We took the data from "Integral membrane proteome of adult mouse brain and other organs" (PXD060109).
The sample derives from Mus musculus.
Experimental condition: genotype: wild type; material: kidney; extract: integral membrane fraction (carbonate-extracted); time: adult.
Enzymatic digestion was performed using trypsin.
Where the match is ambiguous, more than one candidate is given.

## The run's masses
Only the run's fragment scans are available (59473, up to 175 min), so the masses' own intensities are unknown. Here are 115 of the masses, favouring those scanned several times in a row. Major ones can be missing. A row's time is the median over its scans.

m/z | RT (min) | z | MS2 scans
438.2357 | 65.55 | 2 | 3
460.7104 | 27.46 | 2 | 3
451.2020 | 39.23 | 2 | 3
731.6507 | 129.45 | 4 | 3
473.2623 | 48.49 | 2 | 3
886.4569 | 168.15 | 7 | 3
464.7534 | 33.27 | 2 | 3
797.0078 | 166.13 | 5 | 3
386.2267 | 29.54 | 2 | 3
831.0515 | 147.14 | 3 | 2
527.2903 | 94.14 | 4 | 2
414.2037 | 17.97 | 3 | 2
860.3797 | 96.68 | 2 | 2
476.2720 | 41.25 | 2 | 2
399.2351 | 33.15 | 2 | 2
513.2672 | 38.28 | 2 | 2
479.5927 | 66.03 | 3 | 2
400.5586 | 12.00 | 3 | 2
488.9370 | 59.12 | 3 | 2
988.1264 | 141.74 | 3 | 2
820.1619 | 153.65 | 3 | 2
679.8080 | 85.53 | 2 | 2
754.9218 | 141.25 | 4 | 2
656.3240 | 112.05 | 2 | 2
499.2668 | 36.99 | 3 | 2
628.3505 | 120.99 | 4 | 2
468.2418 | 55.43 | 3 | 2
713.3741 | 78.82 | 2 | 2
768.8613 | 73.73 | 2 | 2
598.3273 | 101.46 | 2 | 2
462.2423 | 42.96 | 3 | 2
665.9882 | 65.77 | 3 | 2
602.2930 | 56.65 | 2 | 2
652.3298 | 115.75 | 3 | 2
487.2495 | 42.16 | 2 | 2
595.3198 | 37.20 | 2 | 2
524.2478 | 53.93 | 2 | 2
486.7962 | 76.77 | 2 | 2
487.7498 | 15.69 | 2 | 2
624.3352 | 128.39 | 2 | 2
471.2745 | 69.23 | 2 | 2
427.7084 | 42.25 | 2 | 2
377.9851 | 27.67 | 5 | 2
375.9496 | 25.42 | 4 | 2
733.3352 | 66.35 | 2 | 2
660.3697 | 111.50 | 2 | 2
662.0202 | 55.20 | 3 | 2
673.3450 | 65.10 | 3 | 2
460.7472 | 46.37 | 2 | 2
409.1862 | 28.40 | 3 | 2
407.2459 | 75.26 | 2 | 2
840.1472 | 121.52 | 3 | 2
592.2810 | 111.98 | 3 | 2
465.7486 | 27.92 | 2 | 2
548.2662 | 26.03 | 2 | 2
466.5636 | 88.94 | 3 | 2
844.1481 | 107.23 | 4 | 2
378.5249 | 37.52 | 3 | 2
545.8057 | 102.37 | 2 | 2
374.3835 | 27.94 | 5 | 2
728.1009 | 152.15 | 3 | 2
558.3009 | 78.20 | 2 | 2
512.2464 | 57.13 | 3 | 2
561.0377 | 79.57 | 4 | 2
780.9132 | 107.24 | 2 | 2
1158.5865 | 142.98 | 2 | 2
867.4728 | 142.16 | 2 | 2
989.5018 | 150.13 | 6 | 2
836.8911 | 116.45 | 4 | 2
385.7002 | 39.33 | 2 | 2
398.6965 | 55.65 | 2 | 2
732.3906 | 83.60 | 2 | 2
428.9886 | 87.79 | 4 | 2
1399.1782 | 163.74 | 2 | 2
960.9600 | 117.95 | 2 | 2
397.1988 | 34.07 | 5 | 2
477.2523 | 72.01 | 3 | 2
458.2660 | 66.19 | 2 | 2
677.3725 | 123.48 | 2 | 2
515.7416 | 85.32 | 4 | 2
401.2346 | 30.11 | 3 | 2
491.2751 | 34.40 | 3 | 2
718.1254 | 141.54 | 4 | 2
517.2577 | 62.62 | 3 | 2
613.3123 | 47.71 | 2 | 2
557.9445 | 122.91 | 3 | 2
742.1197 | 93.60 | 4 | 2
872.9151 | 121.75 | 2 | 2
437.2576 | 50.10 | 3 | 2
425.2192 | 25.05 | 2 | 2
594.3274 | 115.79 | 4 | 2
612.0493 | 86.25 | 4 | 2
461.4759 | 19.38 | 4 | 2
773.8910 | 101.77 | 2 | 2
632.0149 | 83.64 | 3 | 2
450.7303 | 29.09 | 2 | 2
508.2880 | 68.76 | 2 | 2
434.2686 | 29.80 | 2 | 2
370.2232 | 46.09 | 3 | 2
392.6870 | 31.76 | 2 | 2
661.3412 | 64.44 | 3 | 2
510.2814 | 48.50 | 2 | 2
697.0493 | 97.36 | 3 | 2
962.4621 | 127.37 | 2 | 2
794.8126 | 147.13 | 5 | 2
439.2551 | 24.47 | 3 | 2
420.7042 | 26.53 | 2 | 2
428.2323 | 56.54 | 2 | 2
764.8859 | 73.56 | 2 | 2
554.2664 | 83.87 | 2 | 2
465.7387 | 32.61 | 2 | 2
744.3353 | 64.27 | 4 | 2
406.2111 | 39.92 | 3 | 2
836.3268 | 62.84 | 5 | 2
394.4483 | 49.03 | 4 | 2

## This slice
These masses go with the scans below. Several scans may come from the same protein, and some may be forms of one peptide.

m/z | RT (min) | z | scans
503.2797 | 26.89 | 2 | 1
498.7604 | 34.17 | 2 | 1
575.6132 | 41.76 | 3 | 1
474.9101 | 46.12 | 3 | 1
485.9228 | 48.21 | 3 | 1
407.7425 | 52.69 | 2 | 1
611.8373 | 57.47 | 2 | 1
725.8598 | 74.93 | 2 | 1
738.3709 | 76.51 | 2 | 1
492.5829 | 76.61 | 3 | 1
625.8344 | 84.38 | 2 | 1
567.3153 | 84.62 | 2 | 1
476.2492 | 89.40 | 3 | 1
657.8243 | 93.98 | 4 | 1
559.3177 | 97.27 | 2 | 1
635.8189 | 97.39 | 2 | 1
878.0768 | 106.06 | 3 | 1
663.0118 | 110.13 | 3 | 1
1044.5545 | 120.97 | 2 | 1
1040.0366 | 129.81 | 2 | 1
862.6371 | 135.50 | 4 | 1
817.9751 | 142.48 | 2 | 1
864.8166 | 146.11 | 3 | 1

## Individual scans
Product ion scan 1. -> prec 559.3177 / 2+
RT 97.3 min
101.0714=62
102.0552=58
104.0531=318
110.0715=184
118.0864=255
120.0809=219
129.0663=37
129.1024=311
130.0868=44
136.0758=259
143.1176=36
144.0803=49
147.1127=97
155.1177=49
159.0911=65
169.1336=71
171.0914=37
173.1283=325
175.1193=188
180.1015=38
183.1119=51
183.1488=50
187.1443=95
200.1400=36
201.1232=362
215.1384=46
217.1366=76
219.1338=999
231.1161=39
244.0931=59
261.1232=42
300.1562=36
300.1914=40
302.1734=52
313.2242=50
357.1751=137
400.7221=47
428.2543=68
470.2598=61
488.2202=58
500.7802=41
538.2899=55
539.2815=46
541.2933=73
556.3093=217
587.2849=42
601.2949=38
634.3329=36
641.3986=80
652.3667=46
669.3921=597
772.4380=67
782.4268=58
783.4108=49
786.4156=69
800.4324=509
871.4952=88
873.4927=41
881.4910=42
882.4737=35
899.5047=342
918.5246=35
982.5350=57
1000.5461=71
Annotation: 219.1338 [y2], 669.3921 [b6], 800.4324 [b7], 201.1232 [y2-H2O], 899.5047 [b8], 104.0531 [Imm-M], 118.0864 [y1], 556.3093 [b5], 357.1751 [int. LDQ], 641.3986 [a6], 1000.5461 [b9], 428.2543 [b4], 772.4380 [a7], 101.0714 [Imm-Q], 470.2598 [int. LDQI], 244.0931 [int. DQ], 488.2202 [int. DQIM], 782.4268 [b7-H2O], 982.5350 [b9-H2O], 183.1119 [b2-NH3], 313.2242 [b3], 783.4108 [b7-NH3], 400.7221 [b7^2+], 652.3667 [b6-NH3], 539.2815 [b5-NH3], 881.4910 [b8-H2O], 500.7802 [b9^2+], 300.1914 [y3-H2O], 231.1161 [int. MV], 200.1400 [b2], 300.1562 [int. ALD], 882.4737 [b8-NH3]
Top candidate: KALDQIMVTV, 0.99

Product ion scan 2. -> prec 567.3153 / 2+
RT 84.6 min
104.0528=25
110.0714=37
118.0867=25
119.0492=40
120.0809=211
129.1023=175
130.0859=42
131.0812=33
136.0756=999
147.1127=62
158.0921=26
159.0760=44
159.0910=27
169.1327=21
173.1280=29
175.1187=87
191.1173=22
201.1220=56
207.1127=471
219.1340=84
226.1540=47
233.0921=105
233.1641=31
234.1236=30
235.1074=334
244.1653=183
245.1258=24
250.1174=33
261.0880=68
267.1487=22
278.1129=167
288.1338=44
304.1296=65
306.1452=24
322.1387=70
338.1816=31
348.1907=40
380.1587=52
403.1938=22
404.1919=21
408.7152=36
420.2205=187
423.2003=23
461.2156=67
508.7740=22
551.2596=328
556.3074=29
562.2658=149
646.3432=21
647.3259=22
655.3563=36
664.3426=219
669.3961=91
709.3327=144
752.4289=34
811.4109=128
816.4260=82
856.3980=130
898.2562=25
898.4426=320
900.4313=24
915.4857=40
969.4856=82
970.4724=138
Against scan 1, this peptide measures about 16.00 Da heavier. Shared peaks include scan 1's b5, b6, y1 and y2. Moved by the same mass, divided by the ion's charge: that scan's b7 to 816.4260, b7^2+ to 408.7152, b8 to 915.4857, b9^2+ to 508.7740.
Annotation: 669.3961 [b6], 219.1340 [y2], 816.4260 [b7], 201.1220 [y2-H2O], 915.4857 [b8], 408.7152 [b7^2+], 752.4289 [b7-CH4SO], 556.3074 [b5], 118.0867 [y1], 104.0528 [Imm-M], 508.7740 [b9^2+]
Top candidate: KALDQIM(+15.99)VTV, 0.90

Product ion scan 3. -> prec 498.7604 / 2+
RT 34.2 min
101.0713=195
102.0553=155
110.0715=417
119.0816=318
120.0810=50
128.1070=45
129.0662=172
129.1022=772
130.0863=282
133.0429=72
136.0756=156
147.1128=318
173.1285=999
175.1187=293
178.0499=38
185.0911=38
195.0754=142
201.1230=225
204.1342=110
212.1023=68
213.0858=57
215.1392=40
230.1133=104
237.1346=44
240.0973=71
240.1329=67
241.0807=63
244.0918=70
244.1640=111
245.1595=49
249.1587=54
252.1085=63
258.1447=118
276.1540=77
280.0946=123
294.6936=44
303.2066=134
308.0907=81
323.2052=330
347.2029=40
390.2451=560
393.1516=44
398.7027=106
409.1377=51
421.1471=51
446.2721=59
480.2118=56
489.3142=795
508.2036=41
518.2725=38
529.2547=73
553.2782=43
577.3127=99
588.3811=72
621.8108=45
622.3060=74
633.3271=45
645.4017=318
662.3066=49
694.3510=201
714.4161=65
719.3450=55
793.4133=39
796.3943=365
Annotation: 173.1285 [a2], 489.3142 [y4], 390.2451 [y3], 796.3943 [y7], 323.2052 [y6^2+], 645.4017 [y6], 175.1187 [y1], 201.1230 [b2], 398.7027 [y7^2+], 308.0907 [int. VC(+47.98)G], 588.3811 [y5], 480.2118 [a5], 409.1377 [b4], 245.1595 [y4^2+], 294.6936 [y5^2+], 508.2036 [b5]
Top candidate: TVC(+47.98)GVVSKR, 0.90

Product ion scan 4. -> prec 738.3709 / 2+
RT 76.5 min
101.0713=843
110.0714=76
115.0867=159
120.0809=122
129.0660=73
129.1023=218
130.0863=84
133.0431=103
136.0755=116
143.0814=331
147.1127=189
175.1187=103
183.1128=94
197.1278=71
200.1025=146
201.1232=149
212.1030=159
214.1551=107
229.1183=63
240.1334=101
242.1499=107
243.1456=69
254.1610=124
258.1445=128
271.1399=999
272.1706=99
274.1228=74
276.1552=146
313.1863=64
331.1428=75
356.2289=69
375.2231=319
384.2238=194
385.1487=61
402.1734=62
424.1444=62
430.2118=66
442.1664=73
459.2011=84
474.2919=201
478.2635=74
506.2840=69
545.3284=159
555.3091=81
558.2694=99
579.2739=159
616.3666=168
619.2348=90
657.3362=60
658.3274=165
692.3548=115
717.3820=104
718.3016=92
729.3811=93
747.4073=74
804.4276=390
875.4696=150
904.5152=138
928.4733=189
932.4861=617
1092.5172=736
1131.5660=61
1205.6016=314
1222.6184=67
Annotation: 271.1399 [b3], 101.0713 [Imm-Q], 1092.5172 [y11], 932.4861 [y10], 804.4276 [y8], 143.0814 [b2], 375.2231 [y3], 1205.6016 [y12], 129.1023 [y1-H2O], 474.2919 [y4], 384.2238 [b4], 147.1127 [y1], 616.3666 [y6], 658.3274 [y13-H2O^2+], 545.3284 [y5], 115.0867 [a2], 875.4696 [y9], 201.1232 [int. VE-CO], 200.1025 [int. AQ], 276.1552 [y2], 258.1445 [y2-H2O], 214.1551 [int. QL-CO], 242.1499 [int. QL], 133.0431 [Imm-C(cam)], 130.0863 [y1-NH3], 459.2011 [int. QLC(+57.02)G], 331.1428 [int. LC(+57.02)G], 747.4073 [y7], 274.1228 [int. LC(+57.02)], 129.0660 [int. GA], 356.2289 [a4], 243.1456 [a3], 313.1863 [int. AQL], 229.1183 [int. VE]
Top candidate: AAQLC(+57.02)GAGMAAVVEK, 0.99

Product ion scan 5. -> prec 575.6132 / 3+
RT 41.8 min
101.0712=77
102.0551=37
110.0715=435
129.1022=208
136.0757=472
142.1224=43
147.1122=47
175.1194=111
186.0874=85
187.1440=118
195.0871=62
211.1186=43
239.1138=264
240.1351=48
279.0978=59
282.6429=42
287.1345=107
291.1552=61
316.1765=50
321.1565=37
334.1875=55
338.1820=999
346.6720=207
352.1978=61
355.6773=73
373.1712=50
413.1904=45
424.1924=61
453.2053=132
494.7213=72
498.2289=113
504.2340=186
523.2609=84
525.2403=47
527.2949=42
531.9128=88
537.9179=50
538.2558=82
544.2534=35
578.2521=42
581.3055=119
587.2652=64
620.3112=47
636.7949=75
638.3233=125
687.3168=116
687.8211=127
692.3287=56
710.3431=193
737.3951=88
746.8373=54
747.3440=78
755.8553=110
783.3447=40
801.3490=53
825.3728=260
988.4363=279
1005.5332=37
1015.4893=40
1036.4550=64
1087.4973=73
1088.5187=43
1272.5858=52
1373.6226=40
Annotation: 338.1820 [y2], 136.0757 [Imm-Y], 110.0715 [Imm-H], 988.4363 [y7], 239.1138 [int. TH], 825.3728 [y6], 346.6720 [y5-H2O^2+], 710.3431 [y5], 504.2340 [y12^3+], 453.2053 [y3], 687.8211 [y11^2+ M+1], 638.3233 [b6], 581.3055 [y4], 187.1440 [a2], 687.3168 [y11^2+], 175.1194 [y1], 755.8553 [y12^2+], 287.1345 [int. TGQ], 737.3951 [b7], 186.0874 [int. GQ], 538.2558 [y13^3+ M+1], 747.3440 [y12-NH3^2+], 101.0712 [Imm-Q], 636.7949 [y10^2+], 355.6773 [y5^2+], 1087.4973 [y8], 494.7213 [y7^2+], 352.1978 [b3], 291.1552 [y4^2+], 424.1924 [int. HTGQ], 279.0978 [int. YD], 692.3287 [y5-H2O], 334.1875 [b3-H2O], 746.8373 [y12-H2O^2+], 1272.5858 [y10], 373.1712 [int. DEK], 537.9179 [y13^3+], 620.3112 [b6-H2O], 413.1904 [y6^2+], 211.1186 [int. TH-CO], 282.6429 [y4-NH3^2+], 1373.6226 [y11], 1015.4893 [b9], 321.1565 [y2-NH3], 102.0551 [Imm-E], 544.2534 [y8^2+]
Top candidate: ITHTGQVYDEKDYR, 0.99

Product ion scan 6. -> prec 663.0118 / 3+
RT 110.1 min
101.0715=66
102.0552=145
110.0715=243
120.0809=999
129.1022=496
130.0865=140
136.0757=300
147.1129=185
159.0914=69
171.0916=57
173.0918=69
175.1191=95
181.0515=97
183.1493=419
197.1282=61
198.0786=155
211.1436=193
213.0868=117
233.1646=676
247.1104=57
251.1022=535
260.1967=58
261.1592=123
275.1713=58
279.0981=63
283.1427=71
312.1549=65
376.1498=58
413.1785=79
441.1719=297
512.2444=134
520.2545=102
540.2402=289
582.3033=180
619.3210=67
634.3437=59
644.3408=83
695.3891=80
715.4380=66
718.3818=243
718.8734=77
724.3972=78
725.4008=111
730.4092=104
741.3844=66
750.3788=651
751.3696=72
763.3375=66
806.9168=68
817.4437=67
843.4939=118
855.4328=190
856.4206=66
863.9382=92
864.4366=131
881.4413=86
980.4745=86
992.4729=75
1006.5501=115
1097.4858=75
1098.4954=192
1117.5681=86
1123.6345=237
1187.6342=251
Annotation: 120.0809 [Imm-F], 233.1646 [a2], 129.1022 [y1-H2O], 441.1719 [int. SSEH], 1187.6342 [y10], 110.0715 [Imm-H], 1123.6345 [y10-CH4SO], 855.4328 [y15-NH3^2+], 147.1129 [y1], 102.0552 [Imm-E], 130.0865 [y1-NH3], 864.4366 [y15^2+ M+1], 261.1592 [b2], 863.9382 [y15^2+], 715.4380 [y6], 260.1967 [y2]
Top candidate: FISSEHVPM(+15.99)EVIENVIK, 0.90

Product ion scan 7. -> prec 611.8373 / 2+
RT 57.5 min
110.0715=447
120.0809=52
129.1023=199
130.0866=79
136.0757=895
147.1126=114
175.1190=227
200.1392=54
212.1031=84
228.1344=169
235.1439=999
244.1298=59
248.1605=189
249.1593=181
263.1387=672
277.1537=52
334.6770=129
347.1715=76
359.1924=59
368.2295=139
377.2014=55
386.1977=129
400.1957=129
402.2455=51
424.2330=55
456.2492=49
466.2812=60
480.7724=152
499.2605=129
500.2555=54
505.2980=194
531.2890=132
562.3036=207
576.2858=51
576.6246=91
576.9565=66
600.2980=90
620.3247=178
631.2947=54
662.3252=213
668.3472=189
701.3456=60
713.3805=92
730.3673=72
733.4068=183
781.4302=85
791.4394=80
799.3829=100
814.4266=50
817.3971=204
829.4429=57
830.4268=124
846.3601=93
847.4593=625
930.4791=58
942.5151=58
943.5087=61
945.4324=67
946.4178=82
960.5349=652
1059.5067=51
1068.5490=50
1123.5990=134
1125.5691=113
Annotation: 235.1439 [a2], 136.0757 [Imm-Y], 263.1387 [b2], 960.5349 [y8], 847.4593 [y7], 562.3036 [y9^2+], 129.1023 [y1-H2O], 505.2980 [y4], 248.1605 [y2], 733.4068 [y6], 249.1593 [int. YI-CO], 620.3247 [y5], 228.1344 [int. IN], 480.7724 [y8^2+], 1123.5990 [y9], 830.4268 [y7-NH3], 147.1126 [y1], 130.0866 [y1-NH3], 943.5087 [y8-NH3], 701.3456 [b6-NH3], 359.1924 [y3-H2O], 244.1298 [int. DK], 829.4429 [b7-NH3], 424.2330 [y7^2+], 377.2014 [y3], 200.1392 [int. IN-CO], 277.1537 [int. YI]
Top candidate: VYINLDKETK, 0.99

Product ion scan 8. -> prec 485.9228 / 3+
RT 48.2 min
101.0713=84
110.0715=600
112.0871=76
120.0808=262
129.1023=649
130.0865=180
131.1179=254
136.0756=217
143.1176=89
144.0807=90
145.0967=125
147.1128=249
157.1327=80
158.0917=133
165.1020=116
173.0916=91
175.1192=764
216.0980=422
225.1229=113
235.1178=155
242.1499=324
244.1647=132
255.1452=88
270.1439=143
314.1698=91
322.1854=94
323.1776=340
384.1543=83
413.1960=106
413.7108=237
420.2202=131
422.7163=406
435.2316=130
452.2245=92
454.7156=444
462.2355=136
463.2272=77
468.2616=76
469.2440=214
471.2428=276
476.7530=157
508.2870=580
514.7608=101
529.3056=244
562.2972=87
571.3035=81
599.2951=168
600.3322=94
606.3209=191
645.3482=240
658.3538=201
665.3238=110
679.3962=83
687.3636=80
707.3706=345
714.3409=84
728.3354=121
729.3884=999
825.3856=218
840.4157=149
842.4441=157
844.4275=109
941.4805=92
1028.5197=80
Annotation: 175.1192 [y1], 110.0715 [Imm-H], 216.0980 [b2], 422.7163 [y8^2+], 707.3706 [y7], 471.2428 [y9^2+], 413.7108 [y8-H2O^2+], 469.2440 [b9^2+], 606.3209 [y6], 462.2355 [y9-H2O^2+], 158.0917 [y1-NH3], 844.4275 [y8], 514.7608 [y10^2+], 941.4805 [y9], 562.2972 [y11-H2O^2+], 571.3035 [y11^2+], 1028.5197 [y10], 112.0871 [Imm-R-NH3]
Top candidate: TNVLSPHTSGSISR, 0.99
Looks chimeric with: M(+15.99)PEFYNR (2+), giving 452.2245 [y3], 599.2951 [y4], 728.3354 [y5], 825.3856 [y6]

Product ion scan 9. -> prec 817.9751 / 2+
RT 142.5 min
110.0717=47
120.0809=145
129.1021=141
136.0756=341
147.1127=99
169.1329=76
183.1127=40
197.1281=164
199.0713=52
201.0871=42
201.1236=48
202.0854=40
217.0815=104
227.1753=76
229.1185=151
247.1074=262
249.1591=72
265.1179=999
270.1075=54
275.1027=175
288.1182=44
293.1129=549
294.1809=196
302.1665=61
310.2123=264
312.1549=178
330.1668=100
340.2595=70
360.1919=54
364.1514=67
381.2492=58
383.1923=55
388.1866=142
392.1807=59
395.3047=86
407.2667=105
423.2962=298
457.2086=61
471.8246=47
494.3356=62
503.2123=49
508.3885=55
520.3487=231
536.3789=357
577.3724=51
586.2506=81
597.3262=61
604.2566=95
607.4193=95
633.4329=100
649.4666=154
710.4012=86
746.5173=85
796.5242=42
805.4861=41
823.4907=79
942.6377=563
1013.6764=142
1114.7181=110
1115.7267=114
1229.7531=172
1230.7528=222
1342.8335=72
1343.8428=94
Annotation: 265.1179 [a2], 942.6377 [y8], 293.1129 [b2], 536.3789 [int. PVLIL], 136.0756 [Imm-Y], 423.2962 [y7^2+], 310.2123 [int. PVL], 520.3487 [y4], 1230.7528 [y11 M+1], 294.1809 [y2], 312.1549 [int. LDT-H2O], 275.1027 [b2-H2O], 1229.7531 [y11], 197.1281 [int. PV], 649.4666 [int. PVLILI], 229.1185 [int. LD], 120.0809 [Imm-F], 388.1866 [b3-H2O], 1013.6764 [y9], 129.1021 [y1-H2O], 1115.7267 [y10 M+1], 1114.7181 [y10], 407.2667 [y3], 217.0815 [int. DT], 633.4329 [y5], 330.1668 [int. LDT], 147.1127 [y1], 604.2566 [b5-H2O], 1343.8428 [y12 M+1], 746.5173 [y6], 227.1753 [int. LI], 169.1329 [int. PV-CO], 1342.8335 [y12], 340.2595 [int. LIL], 392.1807 [int. YLD], 381.2492 [int. APVL], 270.1075 [int. DTA-H2O], 199.0713 [int. DT-H2O], 503.2123 [b4-H2O], 201.1236 [int. LD-CO], 471.8246 [y8^2+], 288.1182 [int. DTA]
Top candidate: EYLDTAPVLILIFK, 0.99

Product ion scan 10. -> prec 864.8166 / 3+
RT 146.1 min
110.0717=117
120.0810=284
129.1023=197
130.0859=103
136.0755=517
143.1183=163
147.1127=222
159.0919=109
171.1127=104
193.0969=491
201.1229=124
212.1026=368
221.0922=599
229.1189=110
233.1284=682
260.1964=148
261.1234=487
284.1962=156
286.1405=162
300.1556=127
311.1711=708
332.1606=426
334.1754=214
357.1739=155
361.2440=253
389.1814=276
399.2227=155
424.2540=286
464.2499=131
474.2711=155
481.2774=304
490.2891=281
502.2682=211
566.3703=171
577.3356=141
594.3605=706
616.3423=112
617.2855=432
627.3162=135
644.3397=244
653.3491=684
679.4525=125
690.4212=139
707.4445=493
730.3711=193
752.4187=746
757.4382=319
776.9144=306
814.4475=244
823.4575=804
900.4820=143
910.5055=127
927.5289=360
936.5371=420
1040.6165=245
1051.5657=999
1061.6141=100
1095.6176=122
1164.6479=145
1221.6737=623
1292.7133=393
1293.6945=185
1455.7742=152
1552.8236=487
Annotation: 1051.5657 [y9], 823.4575 [y7], 752.4187 [y6], 311.1711 [int. PNV], 594.3605 [int. PNVLGI], 653.3491 [y5], 233.1284 [int. PY-CO], 1221.6737 [y11], 221.0922 [b2], 136.0755 [Imm-Y], 193.0969 [a2], 1552.8236 [y14], 261.1234 [int. PY], 332.1606 [int. PYA], 936.5371 [y8], 1292.7133 [y12], 212.1026 [int. PN], 927.5289 [b9], 776.9144 [y14^2+], 481.2774 [int. PNVLG], 424.2540 [int. LPNV], 490.2891 [y4], 389.1814 [int. PYAG], 361.2440 [y3], 1040.6165 [b10], 644.3397 [b6], 814.4475 [b8], 147.1127 [y1], 334.1754 [b3], 502.2682 [int. PYAGI], 129.1023 [y1-H2O], 143.1183 [int. LG-CO], 286.1405 [int. GID], 284.1962 [int. LGI], 399.2227 [int. GIDL], 357.1739 [int. AGID], 1455.7742 [y13], 260.1964 [y2], 1164.6479 [y10], 627.3162 [b6-NH3], 910.5055 [b9-NH3], 300.1556 [int. DLA], 201.1229 [int. ID-CO], 616.3423 [a6], 229.1189 [int. ID], 171.1127 [int. LG], 130.0859 [y1-NH3]
Top candidate: GYLPNVLGIIPYAGIDLAVYETLK, 0.99

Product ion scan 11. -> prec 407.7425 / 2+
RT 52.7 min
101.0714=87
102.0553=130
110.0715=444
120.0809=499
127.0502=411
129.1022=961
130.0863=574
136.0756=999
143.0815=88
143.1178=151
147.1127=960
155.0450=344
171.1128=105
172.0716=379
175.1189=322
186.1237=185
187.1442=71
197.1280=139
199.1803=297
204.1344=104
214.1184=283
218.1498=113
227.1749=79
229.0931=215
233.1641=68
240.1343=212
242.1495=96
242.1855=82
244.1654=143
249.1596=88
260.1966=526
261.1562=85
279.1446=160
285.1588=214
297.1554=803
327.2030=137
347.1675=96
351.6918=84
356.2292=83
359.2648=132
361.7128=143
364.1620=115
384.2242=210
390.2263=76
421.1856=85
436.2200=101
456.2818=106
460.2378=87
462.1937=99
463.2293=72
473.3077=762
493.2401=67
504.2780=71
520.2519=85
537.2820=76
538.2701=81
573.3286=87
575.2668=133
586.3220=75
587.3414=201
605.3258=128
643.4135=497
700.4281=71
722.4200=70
Annotation: 129.1022 [y1-H2O], 147.1127 [y1], 473.3077 [y4], 130.0863 [y1-NH3], 260.1966 [y2], 643.4135 [y6], 172.0716 [b2], 155.0450 [b2-NH3], 229.0931 [b3], 384.2242 [int. GINV], 327.2030 [int. INV], 359.2648 [y3], 456.2818 [y4-NH3], 242.1855 [y2-H2O], 537.2820 [b6-H2O]
Top candidate: GNGINVLK, 0.99

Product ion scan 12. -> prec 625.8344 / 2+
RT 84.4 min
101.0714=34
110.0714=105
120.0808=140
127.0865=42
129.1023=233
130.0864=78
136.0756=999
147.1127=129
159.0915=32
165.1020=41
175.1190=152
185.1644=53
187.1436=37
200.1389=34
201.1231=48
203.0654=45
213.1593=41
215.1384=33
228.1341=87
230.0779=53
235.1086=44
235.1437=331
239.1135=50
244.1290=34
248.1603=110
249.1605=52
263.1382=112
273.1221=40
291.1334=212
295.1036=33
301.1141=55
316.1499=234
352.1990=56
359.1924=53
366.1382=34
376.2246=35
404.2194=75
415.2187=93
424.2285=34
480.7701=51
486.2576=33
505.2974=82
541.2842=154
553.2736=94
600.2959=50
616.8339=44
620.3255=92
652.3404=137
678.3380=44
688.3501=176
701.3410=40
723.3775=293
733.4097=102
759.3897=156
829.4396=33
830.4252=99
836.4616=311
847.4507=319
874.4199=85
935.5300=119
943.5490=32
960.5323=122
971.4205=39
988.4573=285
Compared with scan 7, the neutral mass is about 27.99 Da heavier. The peaks in common include scan 7's y2, y4, y5, y6, y7, y7^2+, y8 and y8^2+. Moved by the same mass: scan 7's b2 to 291.1334.
Annotation: 136.0756 [Imm-Y], 847.4507 [y7], 129.1023 [y1-H2O], 291.1334 [b2], 147.1127 [y1], 960.5323 [y8], 263.1382 [a2], 248.1603 [y2], 733.4097 [y6], 830.4252 [y7-NH3], 620.3255 [y5], 228.1341 [int. IN], 505.2974 [y4], 130.0864 [y1-NH3], 404.2194 [b3], 359.1924 [y3-H2O], 480.7701 [y8^2+], 616.8339 [p-H2O^2+], 273.1221 [b2-H2O], 376.2246 [a3], 424.2285 [y7^2+], 200.1389 [int. IN-CO], 244.1290 [int. DK], 829.4396 [y7-H2O], 486.2576 [int. LDKE]
Top candidate: (+27.99)-VYINLDKETK, 0.85

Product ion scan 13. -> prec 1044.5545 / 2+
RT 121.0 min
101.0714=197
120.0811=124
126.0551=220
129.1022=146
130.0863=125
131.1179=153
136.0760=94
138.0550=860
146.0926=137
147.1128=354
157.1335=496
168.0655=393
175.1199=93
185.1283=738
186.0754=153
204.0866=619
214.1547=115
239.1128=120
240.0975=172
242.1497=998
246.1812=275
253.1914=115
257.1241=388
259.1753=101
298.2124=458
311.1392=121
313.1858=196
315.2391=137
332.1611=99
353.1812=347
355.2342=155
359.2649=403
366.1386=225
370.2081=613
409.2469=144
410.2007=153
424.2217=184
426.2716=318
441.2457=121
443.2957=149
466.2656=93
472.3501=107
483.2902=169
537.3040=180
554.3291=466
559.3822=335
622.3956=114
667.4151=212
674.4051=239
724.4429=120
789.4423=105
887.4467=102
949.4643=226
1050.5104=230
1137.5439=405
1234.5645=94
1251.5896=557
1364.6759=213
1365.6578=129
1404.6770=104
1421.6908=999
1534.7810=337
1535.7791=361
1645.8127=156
Annotation: 1421.6908 [y13], 242.1497 [int. LQ], 185.1283 [b2], 370.2081 [int. LQQ], 1251.5896 [y11], 157.1335 [a2], 554.3291 [b5], 298.2124 [b3], 1137.5439 [y10], 359.2649 [y3], 257.1241 [int. QQ], 1535.7791 [y14 M+1], 147.1128 [y1], 1534.7810 [y14], 559.3822 [y5], 426.2716 [b4], 246.1812 [y2], 674.4051 [y6], 1050.5104 [y9], 949.4643 [y8], 1364.6759 [y12], 667.4151 [b6], 101.0714 [Imm-Q], 537.3040 [b5-NH3], 483.2902 [int. ILQQ], 1645.8127 [y15-NH3], 355.2342 [int. ILQ], 129.1022 [y1-H2O], 409.2469 [b4-NH3], 130.0863 [y1-NH3], 724.4429 [b7], 214.1547 [int. LQ-CO], 472.3501 [y4], 789.4423 [y7], 1404.6770 [y13-NH3], 887.4467 [y16-NH3^2+], 1234.5645 [y11-NH3]
Top candidate: AILQQLGLNSTC(+57.02)DDSILVK, 0.99

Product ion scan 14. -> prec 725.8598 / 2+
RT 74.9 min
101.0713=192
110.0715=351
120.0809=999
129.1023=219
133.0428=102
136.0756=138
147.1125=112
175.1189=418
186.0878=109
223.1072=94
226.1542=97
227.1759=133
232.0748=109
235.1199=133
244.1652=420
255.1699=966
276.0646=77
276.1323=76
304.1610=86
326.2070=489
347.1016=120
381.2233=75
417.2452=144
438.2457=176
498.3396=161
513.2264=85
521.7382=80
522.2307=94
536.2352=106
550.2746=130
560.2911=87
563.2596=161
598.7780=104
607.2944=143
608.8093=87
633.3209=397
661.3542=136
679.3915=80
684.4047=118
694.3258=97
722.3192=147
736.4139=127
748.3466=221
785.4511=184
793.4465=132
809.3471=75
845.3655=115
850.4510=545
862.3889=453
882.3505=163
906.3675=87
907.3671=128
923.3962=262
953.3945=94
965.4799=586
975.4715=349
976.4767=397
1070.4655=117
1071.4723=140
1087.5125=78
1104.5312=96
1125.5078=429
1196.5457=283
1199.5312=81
Annotation: 255.1699 [b2], 965.4799 [y11], 850.4510 [y10], 326.2070 [b3], 1125.5078 [y12], 244.1652 [y2], 110.0715 [Imm-H], 1196.5457 [y13], 129.1023 [y1-H2O], 438.2457 [y4], 563.2596 [y12^2+], 227.1759 [a2], 736.4139 [y8], 347.1016 [int. AC(+57.02)D], 147.1125 [y1], 186.0878 [int. GGA], 598.7780 [y13^2+], 133.0428 [Imm-C(cam)], 226.1542 [y2-H2O], 679.3915 [y7], 381.2233 [y3]
Top candidate: (+27.99)-IIAC(+57.02)DGGGGALGHPK, 0.85

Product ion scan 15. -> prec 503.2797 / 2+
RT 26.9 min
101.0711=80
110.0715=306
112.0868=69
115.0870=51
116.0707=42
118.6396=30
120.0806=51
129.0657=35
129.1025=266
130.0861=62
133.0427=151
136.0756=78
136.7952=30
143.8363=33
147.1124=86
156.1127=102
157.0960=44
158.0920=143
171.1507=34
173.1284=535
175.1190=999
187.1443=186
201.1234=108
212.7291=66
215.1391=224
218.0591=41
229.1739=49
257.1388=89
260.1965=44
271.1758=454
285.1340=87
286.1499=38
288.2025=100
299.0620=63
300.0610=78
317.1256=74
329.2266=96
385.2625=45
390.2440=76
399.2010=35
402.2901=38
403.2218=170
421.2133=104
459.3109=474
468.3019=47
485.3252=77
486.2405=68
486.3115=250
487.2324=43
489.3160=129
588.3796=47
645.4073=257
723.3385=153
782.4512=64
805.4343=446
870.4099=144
Against scan 3, this peptide measures about 9.04 Da heavier. Shared peaks include that scan's b2, y1, y3, y4, y5 and y6. Moved by the same mass, divided by the ion's charge: that scan's y7 to 805.4343, y7^2+ to 403.2218.
Annotation: 175.1190 [y1], 173.1284 [a2], 805.4343 [y7], 645.4073 [y6], 403.2218 [y7^2+], 133.0427 [Imm-C(cam)], 158.0920 [y1-NH3], 489.3160 [y4], 201.1234 [b2], 390.2440 [y3], 317.1256 [int. VC(+57.02)G], 112.0868 [Imm-R-NH3], 588.3796 [y5]
Top candidate: TVC(+57.02)GVVSKR, 0.99

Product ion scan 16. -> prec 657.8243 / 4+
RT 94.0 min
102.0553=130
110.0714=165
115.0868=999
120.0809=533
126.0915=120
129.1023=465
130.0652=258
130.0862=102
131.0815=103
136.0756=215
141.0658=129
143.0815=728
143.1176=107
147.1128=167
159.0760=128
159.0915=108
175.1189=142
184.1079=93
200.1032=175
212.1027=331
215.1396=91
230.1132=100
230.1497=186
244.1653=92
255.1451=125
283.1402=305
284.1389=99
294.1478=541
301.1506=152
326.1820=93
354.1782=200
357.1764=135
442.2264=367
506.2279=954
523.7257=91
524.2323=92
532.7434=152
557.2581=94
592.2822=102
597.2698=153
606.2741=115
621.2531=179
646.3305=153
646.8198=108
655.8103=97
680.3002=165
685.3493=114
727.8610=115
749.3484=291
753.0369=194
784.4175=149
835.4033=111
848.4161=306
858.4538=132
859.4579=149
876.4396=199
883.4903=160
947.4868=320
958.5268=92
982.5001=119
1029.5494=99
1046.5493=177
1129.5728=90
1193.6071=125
Annotation: 115.0868 [a2], 506.2279 [y4], 143.0815 [b2], 294.1478 [y2], 120.0809 [Imm-F], 129.1023 [y1-H2O], 442.2264 [y4-CH4SO], 212.1027 [int. AGT-H2O], 947.4868 [y8], 848.4161 [y7], 283.1402 [b4-H2O], 749.3484 [y6], 354.1782 [b5-H2O], 753.0369 [y20^3+], 230.1497 [y2-CH4SO], 621.2531 [y5], 1046.5493 [y9], 200.1032 [b3], 147.1128 [y1], 110.0714 [Imm-H], 883.4903 [y8-CH4SO], 301.1506 [b4], 784.4175 [y7-CH4SO], 357.1764 [int. TAPS], 102.0553 [Imm-E], 141.0658 [int. GT-H2O], 159.0760 [int. GT], 685.3493 [y6-CH4SO], 159.0915 [Imm-W], 131.0815 [int. GT-CO], 130.0862 [y1-NH3], 230.1132 [int. AGT], 284.1389 [int. PW], 557.2581 [y5-CH4SO]
Top candidate: AAGTAPSGAHTEPWTFVVVKDPDM(+15.99)K, 0.99

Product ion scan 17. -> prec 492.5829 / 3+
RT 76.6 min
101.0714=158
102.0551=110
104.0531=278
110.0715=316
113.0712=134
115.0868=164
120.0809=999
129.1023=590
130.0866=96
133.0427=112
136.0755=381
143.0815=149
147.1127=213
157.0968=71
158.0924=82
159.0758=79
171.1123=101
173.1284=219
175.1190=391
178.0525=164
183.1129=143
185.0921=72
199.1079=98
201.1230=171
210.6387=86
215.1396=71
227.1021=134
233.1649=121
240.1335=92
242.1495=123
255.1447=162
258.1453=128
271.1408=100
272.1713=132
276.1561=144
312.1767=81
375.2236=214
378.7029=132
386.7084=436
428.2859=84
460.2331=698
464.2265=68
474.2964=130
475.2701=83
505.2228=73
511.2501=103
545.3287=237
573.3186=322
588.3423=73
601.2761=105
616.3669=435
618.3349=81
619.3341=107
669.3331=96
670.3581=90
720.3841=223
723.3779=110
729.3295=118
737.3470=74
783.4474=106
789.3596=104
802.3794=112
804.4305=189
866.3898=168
The same neutral mass as scan 4, in a different charge state and at about the same time. The peaks in common include scan 4's b3, y1, y2, y3, y4, y5, y6 and y8.
Annotation: 129.1023 [y1-H2O], 616.3669 [y6], 104.0531 [Imm-M], 545.3287 [y5], 375.2236 [y3], 147.1127 [y1], 804.4305 [y8], 115.0868 [a2], 101.0714 [Imm-Q], 143.0815 [b2], 276.1561 [y2], 474.2964 [y4], 258.1453 [y2-H2O], 242.1495 [int. AAV], 729.3295 [b8], 133.0427 [Imm-C(cam)], 102.0551 [Imm-E], 601.2761 [b6], 271.1408 [b3], 130.0866 [y1-NH3]
Top candidate: AAQLC(+57.02)GAGMAAVVEK, 0.99

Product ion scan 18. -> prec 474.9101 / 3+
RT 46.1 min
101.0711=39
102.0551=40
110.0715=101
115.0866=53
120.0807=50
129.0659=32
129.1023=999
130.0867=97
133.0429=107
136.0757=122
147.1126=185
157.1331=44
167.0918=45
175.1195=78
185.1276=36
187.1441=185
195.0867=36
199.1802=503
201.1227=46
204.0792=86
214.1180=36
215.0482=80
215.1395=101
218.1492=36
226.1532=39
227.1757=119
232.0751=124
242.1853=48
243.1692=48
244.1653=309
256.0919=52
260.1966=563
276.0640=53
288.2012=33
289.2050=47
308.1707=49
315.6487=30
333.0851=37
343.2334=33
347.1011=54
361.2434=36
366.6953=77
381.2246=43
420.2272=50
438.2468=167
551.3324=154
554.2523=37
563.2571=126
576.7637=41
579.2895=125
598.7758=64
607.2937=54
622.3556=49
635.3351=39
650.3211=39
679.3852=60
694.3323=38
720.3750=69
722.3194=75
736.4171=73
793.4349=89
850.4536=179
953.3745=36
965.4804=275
Against scan 14, the neutral mass is about 28.00 Da lighter. Shared peaks include scan 14's y3, y4, y7, y8, y10, y11, y12^2+ and y13^2+. Shifted by that mass: that scan's b2 to 227.1757.
Annotation: 129.1023 [y1-H2O], 199.1802 [a2], 244.1653 [y2], 965.4804 [y11], 147.1126 [y1], 850.4536 [y10], 438.2468 [y4], 551.3324 [y5], 563.2571 [y12^2+], 227.1757 [b2], 133.0429 [Imm-C(cam)], 110.0715 [Imm-H], 130.0867 [y1-NH3], 793.4349 [y9], 736.4171 [y8], 598.7758 [y13^2+], 679.3852 [y7], 347.1011 [int. AC(+57.02)D], 308.1707 [int. LGH], 381.2246 [y3], 226.1532 [y2-H2O], 333.0851 [int. C(+57.02)DG], 554.2523 [y12-H2O^2+]
Top candidate: IIAC(+57.02)DGGGGALGHPK, 0.99

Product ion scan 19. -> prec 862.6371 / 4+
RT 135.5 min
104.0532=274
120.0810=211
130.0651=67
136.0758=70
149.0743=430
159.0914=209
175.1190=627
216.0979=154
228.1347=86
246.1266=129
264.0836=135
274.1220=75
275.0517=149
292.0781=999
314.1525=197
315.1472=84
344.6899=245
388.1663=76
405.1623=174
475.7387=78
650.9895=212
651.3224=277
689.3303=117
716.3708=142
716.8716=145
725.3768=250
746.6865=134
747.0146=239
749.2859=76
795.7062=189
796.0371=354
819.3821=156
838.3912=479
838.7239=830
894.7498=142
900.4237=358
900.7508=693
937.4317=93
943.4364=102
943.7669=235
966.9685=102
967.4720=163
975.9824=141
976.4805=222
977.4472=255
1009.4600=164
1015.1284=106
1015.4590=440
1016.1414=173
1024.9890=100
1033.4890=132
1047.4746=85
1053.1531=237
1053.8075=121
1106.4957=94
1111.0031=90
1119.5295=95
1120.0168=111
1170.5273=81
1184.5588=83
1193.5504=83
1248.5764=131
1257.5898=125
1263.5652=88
Annotation: 292.0781 [b2], 838.7239 [y22^3+ M+1], 900.7508 [y23^3+ M+1], 175.1190 [y1], 838.3912 [y22^3+], 900.4237 [y23^3+], 796.0371 [y20^3+ M+1], 651.3224 [y16^3+ M+1], 104.0532 [Imm-M], 725.3768 [y11^2+], 344.6899 [y5^2+], 747.0146 [y19^3+ M+1], 943.7669 [y24^3+ M+1], 976.4805 [y16^2+ M+1], 650.9895 [y16^3+], 120.0810 [Imm-F], 159.0914 [Imm-W], 795.7062 [y20^3+], 405.1623 [b3], 967.4720 [y16-NH3^2+], 819.3821 [y21^3+], 216.0979 [int. NT], 716.8716 [y11-NH3^2+], 716.3708 [y11-H2O^2+], 975.9824 [y16^2+], 264.0836 [a2], 746.6865 [y19^3+], 1033.4890 [y17^2+], 1248.5764 [y22-NH3^2+], 246.1266 [int. C(+57.02)I-CO], 689.3303 [y17^3+], 1015.1284 [y26^3+], 943.4364 [y24^3+], 966.9685 [y16-H2O^2+], 1024.9890 [y17-NH3^2+], 1119.5295 [y19^2+], 1111.0031 [y19-NH3^2+], 228.1347 [int. IN], 315.1472 [int. WGA], 475.7387 [y7^2+], 388.1663 [int. C(+57.02)IN], 749.2859 [b6], 274.1220 [int. C(+57.02)I]
Top candidate: MC(+57.02)INTEWGAFGDDGSLEDIRTEFDRELDR, 0.99

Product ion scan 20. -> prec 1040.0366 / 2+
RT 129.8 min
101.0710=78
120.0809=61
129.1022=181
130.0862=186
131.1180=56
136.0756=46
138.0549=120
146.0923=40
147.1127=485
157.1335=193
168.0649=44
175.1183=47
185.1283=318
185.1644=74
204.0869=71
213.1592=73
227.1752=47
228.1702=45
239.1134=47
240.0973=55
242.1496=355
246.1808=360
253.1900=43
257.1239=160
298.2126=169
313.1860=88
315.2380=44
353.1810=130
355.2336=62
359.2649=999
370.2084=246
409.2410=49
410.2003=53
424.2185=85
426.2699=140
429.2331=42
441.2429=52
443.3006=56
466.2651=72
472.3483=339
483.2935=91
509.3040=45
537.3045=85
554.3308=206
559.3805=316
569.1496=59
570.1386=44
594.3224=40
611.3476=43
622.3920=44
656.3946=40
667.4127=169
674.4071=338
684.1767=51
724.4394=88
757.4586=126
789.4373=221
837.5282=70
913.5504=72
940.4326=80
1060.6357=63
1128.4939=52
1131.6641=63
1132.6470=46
Relative to scan 13, this peptide measures about 9.04 Da lighter. The peaks in common include that scan's b7, y1, y2, y3, y4, y5, y6 and y7. Moved by the same mass: that scan's y8 to 940.4326.
Annotation: 359.2649 [y3], 147.1127 [y1], 246.1808 [y2], 242.1496 [int. LQ], 472.3483 [y4], 674.4071 [y6], 185.1283 [b2], 559.3805 [y5], 370.2084 [int. LQQ], 789.4373 [y7], 554.3308 [b5], 157.1335 [a2], 130.0862 [y1-NH3], 129.1022 [y1-H2O], 298.2126 [b3], 667.4127 [b6], 257.1239 [int. QQ], 426.2699 [b4], 483.2935 [int. ILQQ], 724.4394 [b7], 537.3045 [b5-NH3], 940.4326 [y8], 101.0710 [Imm-Q], 185.1644 [int. LV-CO], 213.1592 [int. LV], 355.2336 [int. ILQ], 409.2410 [b4-NH3], 227.1752 [int. IL], 228.1702 [y2-H2O], 429.2331 [int. DSIL], 656.3946 [y6-H2O]
Top candidate: AILQQLGLNSTC(+47.98)DDSILVK, 0.90

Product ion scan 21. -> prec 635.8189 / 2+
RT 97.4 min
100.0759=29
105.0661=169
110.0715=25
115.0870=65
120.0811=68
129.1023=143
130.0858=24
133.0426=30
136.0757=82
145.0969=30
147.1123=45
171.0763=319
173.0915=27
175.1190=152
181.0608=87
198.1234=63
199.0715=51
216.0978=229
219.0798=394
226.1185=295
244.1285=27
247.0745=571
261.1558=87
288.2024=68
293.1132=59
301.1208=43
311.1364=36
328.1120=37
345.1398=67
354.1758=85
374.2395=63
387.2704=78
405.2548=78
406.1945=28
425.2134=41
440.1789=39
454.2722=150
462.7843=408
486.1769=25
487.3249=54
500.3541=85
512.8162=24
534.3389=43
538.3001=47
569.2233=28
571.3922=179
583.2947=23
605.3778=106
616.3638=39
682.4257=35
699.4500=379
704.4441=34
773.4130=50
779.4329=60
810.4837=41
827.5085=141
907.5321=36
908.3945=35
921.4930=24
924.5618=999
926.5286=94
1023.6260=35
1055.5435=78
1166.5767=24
Annotation: 216.0978 [b2], 129.1023 [y1-H2O], 261.1558 [y2], 136.0757 [Imm-Y], 1055.5435 [y8], 120.0811 [Imm-F], 345.1398 [b3], 374.2395 [y3], 779.4329 [y6], 487.3249 [y4], 199.0715 [b2-NH3], 147.1123 [y1], 616.3638 [y5], 328.1120 [b3-NH3], 244.1285 [y2-NH3], 130.0858 [y1-NH3], 1166.5767 [y9-NH3], 583.2947 [y9-H2O^2+]
Top candidate: SQEFYELLNK, 0.99

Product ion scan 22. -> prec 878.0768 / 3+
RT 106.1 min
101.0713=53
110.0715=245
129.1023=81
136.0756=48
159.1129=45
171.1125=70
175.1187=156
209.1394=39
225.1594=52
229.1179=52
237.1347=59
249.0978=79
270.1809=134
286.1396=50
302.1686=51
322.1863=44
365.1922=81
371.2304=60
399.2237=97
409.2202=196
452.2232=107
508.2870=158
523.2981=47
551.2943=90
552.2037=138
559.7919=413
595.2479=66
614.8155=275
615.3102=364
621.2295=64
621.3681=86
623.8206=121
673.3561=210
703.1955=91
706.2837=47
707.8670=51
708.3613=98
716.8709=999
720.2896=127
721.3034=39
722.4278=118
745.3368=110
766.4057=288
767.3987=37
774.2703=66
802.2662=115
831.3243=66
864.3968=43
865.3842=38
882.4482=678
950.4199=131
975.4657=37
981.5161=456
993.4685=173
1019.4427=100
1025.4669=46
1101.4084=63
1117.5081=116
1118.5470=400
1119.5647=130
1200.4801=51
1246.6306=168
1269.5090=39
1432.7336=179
Annotation: 716.8709 [y12^2+], 882.4482 [y7], 981.5161 [y8], 559.7919 [y9^2+], 615.3102 [y10-NH3^2+], 766.4057 [y13^2+], 614.8155 [y10-H2O^2+], 110.0715 [Imm-H], 673.3561 [y11^2+], 409.2202 [y3], 1432.7336 [y12], 1246.6306 [y10], 508.2870 [y4], 175.1187 [y1], 552.2037 [int. PSHDD], 270.1809 [b3], 950.4199 [b9], 623.8206 [y10^2+], 1117.5081 [y19^2+], 452.2232 [int. SVQH], 708.3613 [y12-NH3^2+], 399.2237 [b4], 703.1955 [int. PSHDDC(+47.98)], 621.3681 [y5], 365.1922 [int. VQH], 171.1125 [b2], 1101.4084 [b10], 371.2304 [a4], 237.1347 [int. HV], 101.0713 [Imm-Q], 229.1179 [int. VE], 1200.4801 [b11], 707.8670 [y12-H2O^2+], 286.1396 [int. GVE], 1025.4669 [y17^2+], 322.1863 [y2], 209.1394 [int. HV-CO], 1269.5090 [b12-H2O]
Top candidate: LGVEPSHDDC(+47.98)VSVQHVC(+57.02)TIVSFR, 0.90

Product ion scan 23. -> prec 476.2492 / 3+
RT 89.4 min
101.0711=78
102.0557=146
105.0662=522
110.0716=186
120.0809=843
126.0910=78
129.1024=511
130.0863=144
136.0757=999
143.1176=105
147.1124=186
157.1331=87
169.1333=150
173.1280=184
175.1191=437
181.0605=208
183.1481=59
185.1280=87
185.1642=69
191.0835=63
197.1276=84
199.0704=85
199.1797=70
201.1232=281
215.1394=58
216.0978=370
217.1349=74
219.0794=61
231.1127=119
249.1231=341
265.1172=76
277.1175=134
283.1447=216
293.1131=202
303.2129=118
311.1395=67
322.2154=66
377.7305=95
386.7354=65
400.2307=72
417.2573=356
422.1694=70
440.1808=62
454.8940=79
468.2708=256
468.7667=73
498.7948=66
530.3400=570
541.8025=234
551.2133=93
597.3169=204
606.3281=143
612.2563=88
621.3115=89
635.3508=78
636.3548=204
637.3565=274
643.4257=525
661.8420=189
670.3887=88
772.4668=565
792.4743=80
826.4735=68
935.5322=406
Compared with scan 21, this peptide measures about 156.10 Da heavier. Recurring here: that scan's b2. Moved by the same mass: scan 21's y1 to 303.2129 (y2 here), y2 to 417.2573 (y3 here), y3 to 530.3400 (y4 here), y4 to 643.4257 (y5 here), y5 to 772.4668 (y6 here).
Annotation: 136.0757 [Imm-Y], 120.0809 [Imm-F], 530.3400 [y4], 772.4668 [y6], 643.4257 [y5], 175.1191 [y1], 935.5322 [y7], 216.0978 [b2], 417.2573 [y3], 249.1231 [int. EF-CO], 468.2708 [y7^2+], 541.8025 [y8^2+], 283.1447 [int. FY-CO], 597.3169 [y9-H2O^2+], 293.1131 [int. YE], 661.8420 [y10-NH3^2+], 102.0557 [Imm-E], 606.3281 [y9^2+], 277.1175 [int. EF], 303.2129 [y2], 377.7305 [y6-H2O^2+], 199.0704 [b2-NH3], 101.0711 [Imm-Q], 265.1172 [int. YE-CO], 400.2307 [y3-NH3], 422.1694 [int. EFY-H2O], 311.1395 [int. FY], 322.2154 [y5^2+], 386.7354 [y6^2+], 440.1808 [int. EFY]
Top candidate: SQEFYELLNKR, 0.99

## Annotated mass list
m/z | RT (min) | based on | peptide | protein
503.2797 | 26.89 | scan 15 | TVC(+57.02)GVVSKR | Hk1
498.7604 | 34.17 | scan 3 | TVC(+47.98)GVVSKR | Hk1
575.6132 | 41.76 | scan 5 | ITHTGQVYDEKDYR | Ndufs6
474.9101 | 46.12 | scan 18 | IIAC(+57.02)DGGGGALGHPK | Ndufs6
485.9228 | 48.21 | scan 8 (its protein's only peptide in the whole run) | TNVLSPHTSGSISR | Lpar3 (rests on one peptide)
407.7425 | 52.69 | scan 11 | GNGINVLK | Slc25a23 (or a close relative)
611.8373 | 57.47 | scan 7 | VYINLDKETK | Ndufs6
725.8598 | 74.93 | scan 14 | (+27.99)-IIAC(+57.02)DGGGGALGHPK | Ndufs6
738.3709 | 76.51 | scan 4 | AAQLC(+57.02)GAGMAAVVEK | Hk1
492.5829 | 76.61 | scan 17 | AAQLC(+57.02)GAGMAAVVEK | Hk1
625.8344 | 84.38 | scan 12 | (+27.99)-VYINLDKETK | Ndufs6
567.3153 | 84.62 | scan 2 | KALDQIM(+15.99)VTV | Iyd
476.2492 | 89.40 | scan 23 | SQEFYELLNKR | Iyd
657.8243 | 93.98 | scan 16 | AAGTAPSGAHTEPWTFVVVKDPDM(+15.99)K | Iyd
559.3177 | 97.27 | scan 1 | KALDQIMVTV | Iyd
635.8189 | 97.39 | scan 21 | SQEFYELLNK | Iyd
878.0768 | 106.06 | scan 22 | LGVEPSHDDC(+47.98)VSVQHVC(+57.02)TIVSFR | Hk1
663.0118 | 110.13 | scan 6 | FISSEHVPM(+15.99)EVIENVIK | Iyd
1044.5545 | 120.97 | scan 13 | AILQQLGLNSTC(+57.02)DDSILVK | Hk1
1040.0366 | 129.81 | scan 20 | AILQQLGLNSTC(+47.98)DDSILVK | Hk1
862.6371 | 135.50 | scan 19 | MC(+57.02)INTEWGAFGDDGSLEDIRTEFDRELDR | Hk1
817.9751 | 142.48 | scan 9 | EYLDTAPVLILIFK | Iyd
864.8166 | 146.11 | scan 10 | GYLPNVLGIIPYAGIDLAVYETLK | Slc25a23

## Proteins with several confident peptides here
- Scans 1, 2, 6, 9, 16, 21 and 23: 6 peptides of Iodotyrosine deiodinase 1 (Iyd, Q9DCX8). These scans cover residues 86-96, 101-142, 179-192 and 276-285 of its 285 residues.
- Scans 3, 4, 13, 15, 17, 19, 20 and 22: 5 peptides of Hexokinase-1 (Hk1, P17710). These scans cover residues 311-339, 415-437 and 858-900 of its 974 residues.
- Scans 5, 7, 12, 14 and 18: 3 peptides of NADH dehydrogenase [ubiquinone] iron-sulfur protein 6, mitochondrial (Ndufs6, P52503). These scans cover residues 31-44 and 76-100 of its 116 residues.
- Scans 10 and 11: 2 peptides of Mitochondrial adenyl nucleotide antiporter SLC25A23 (Slc25a23, Q6GQS1). These scans cover residues 243-250 and 336-359 of its 467 residues. 1 of the peptides could also come from a close relative.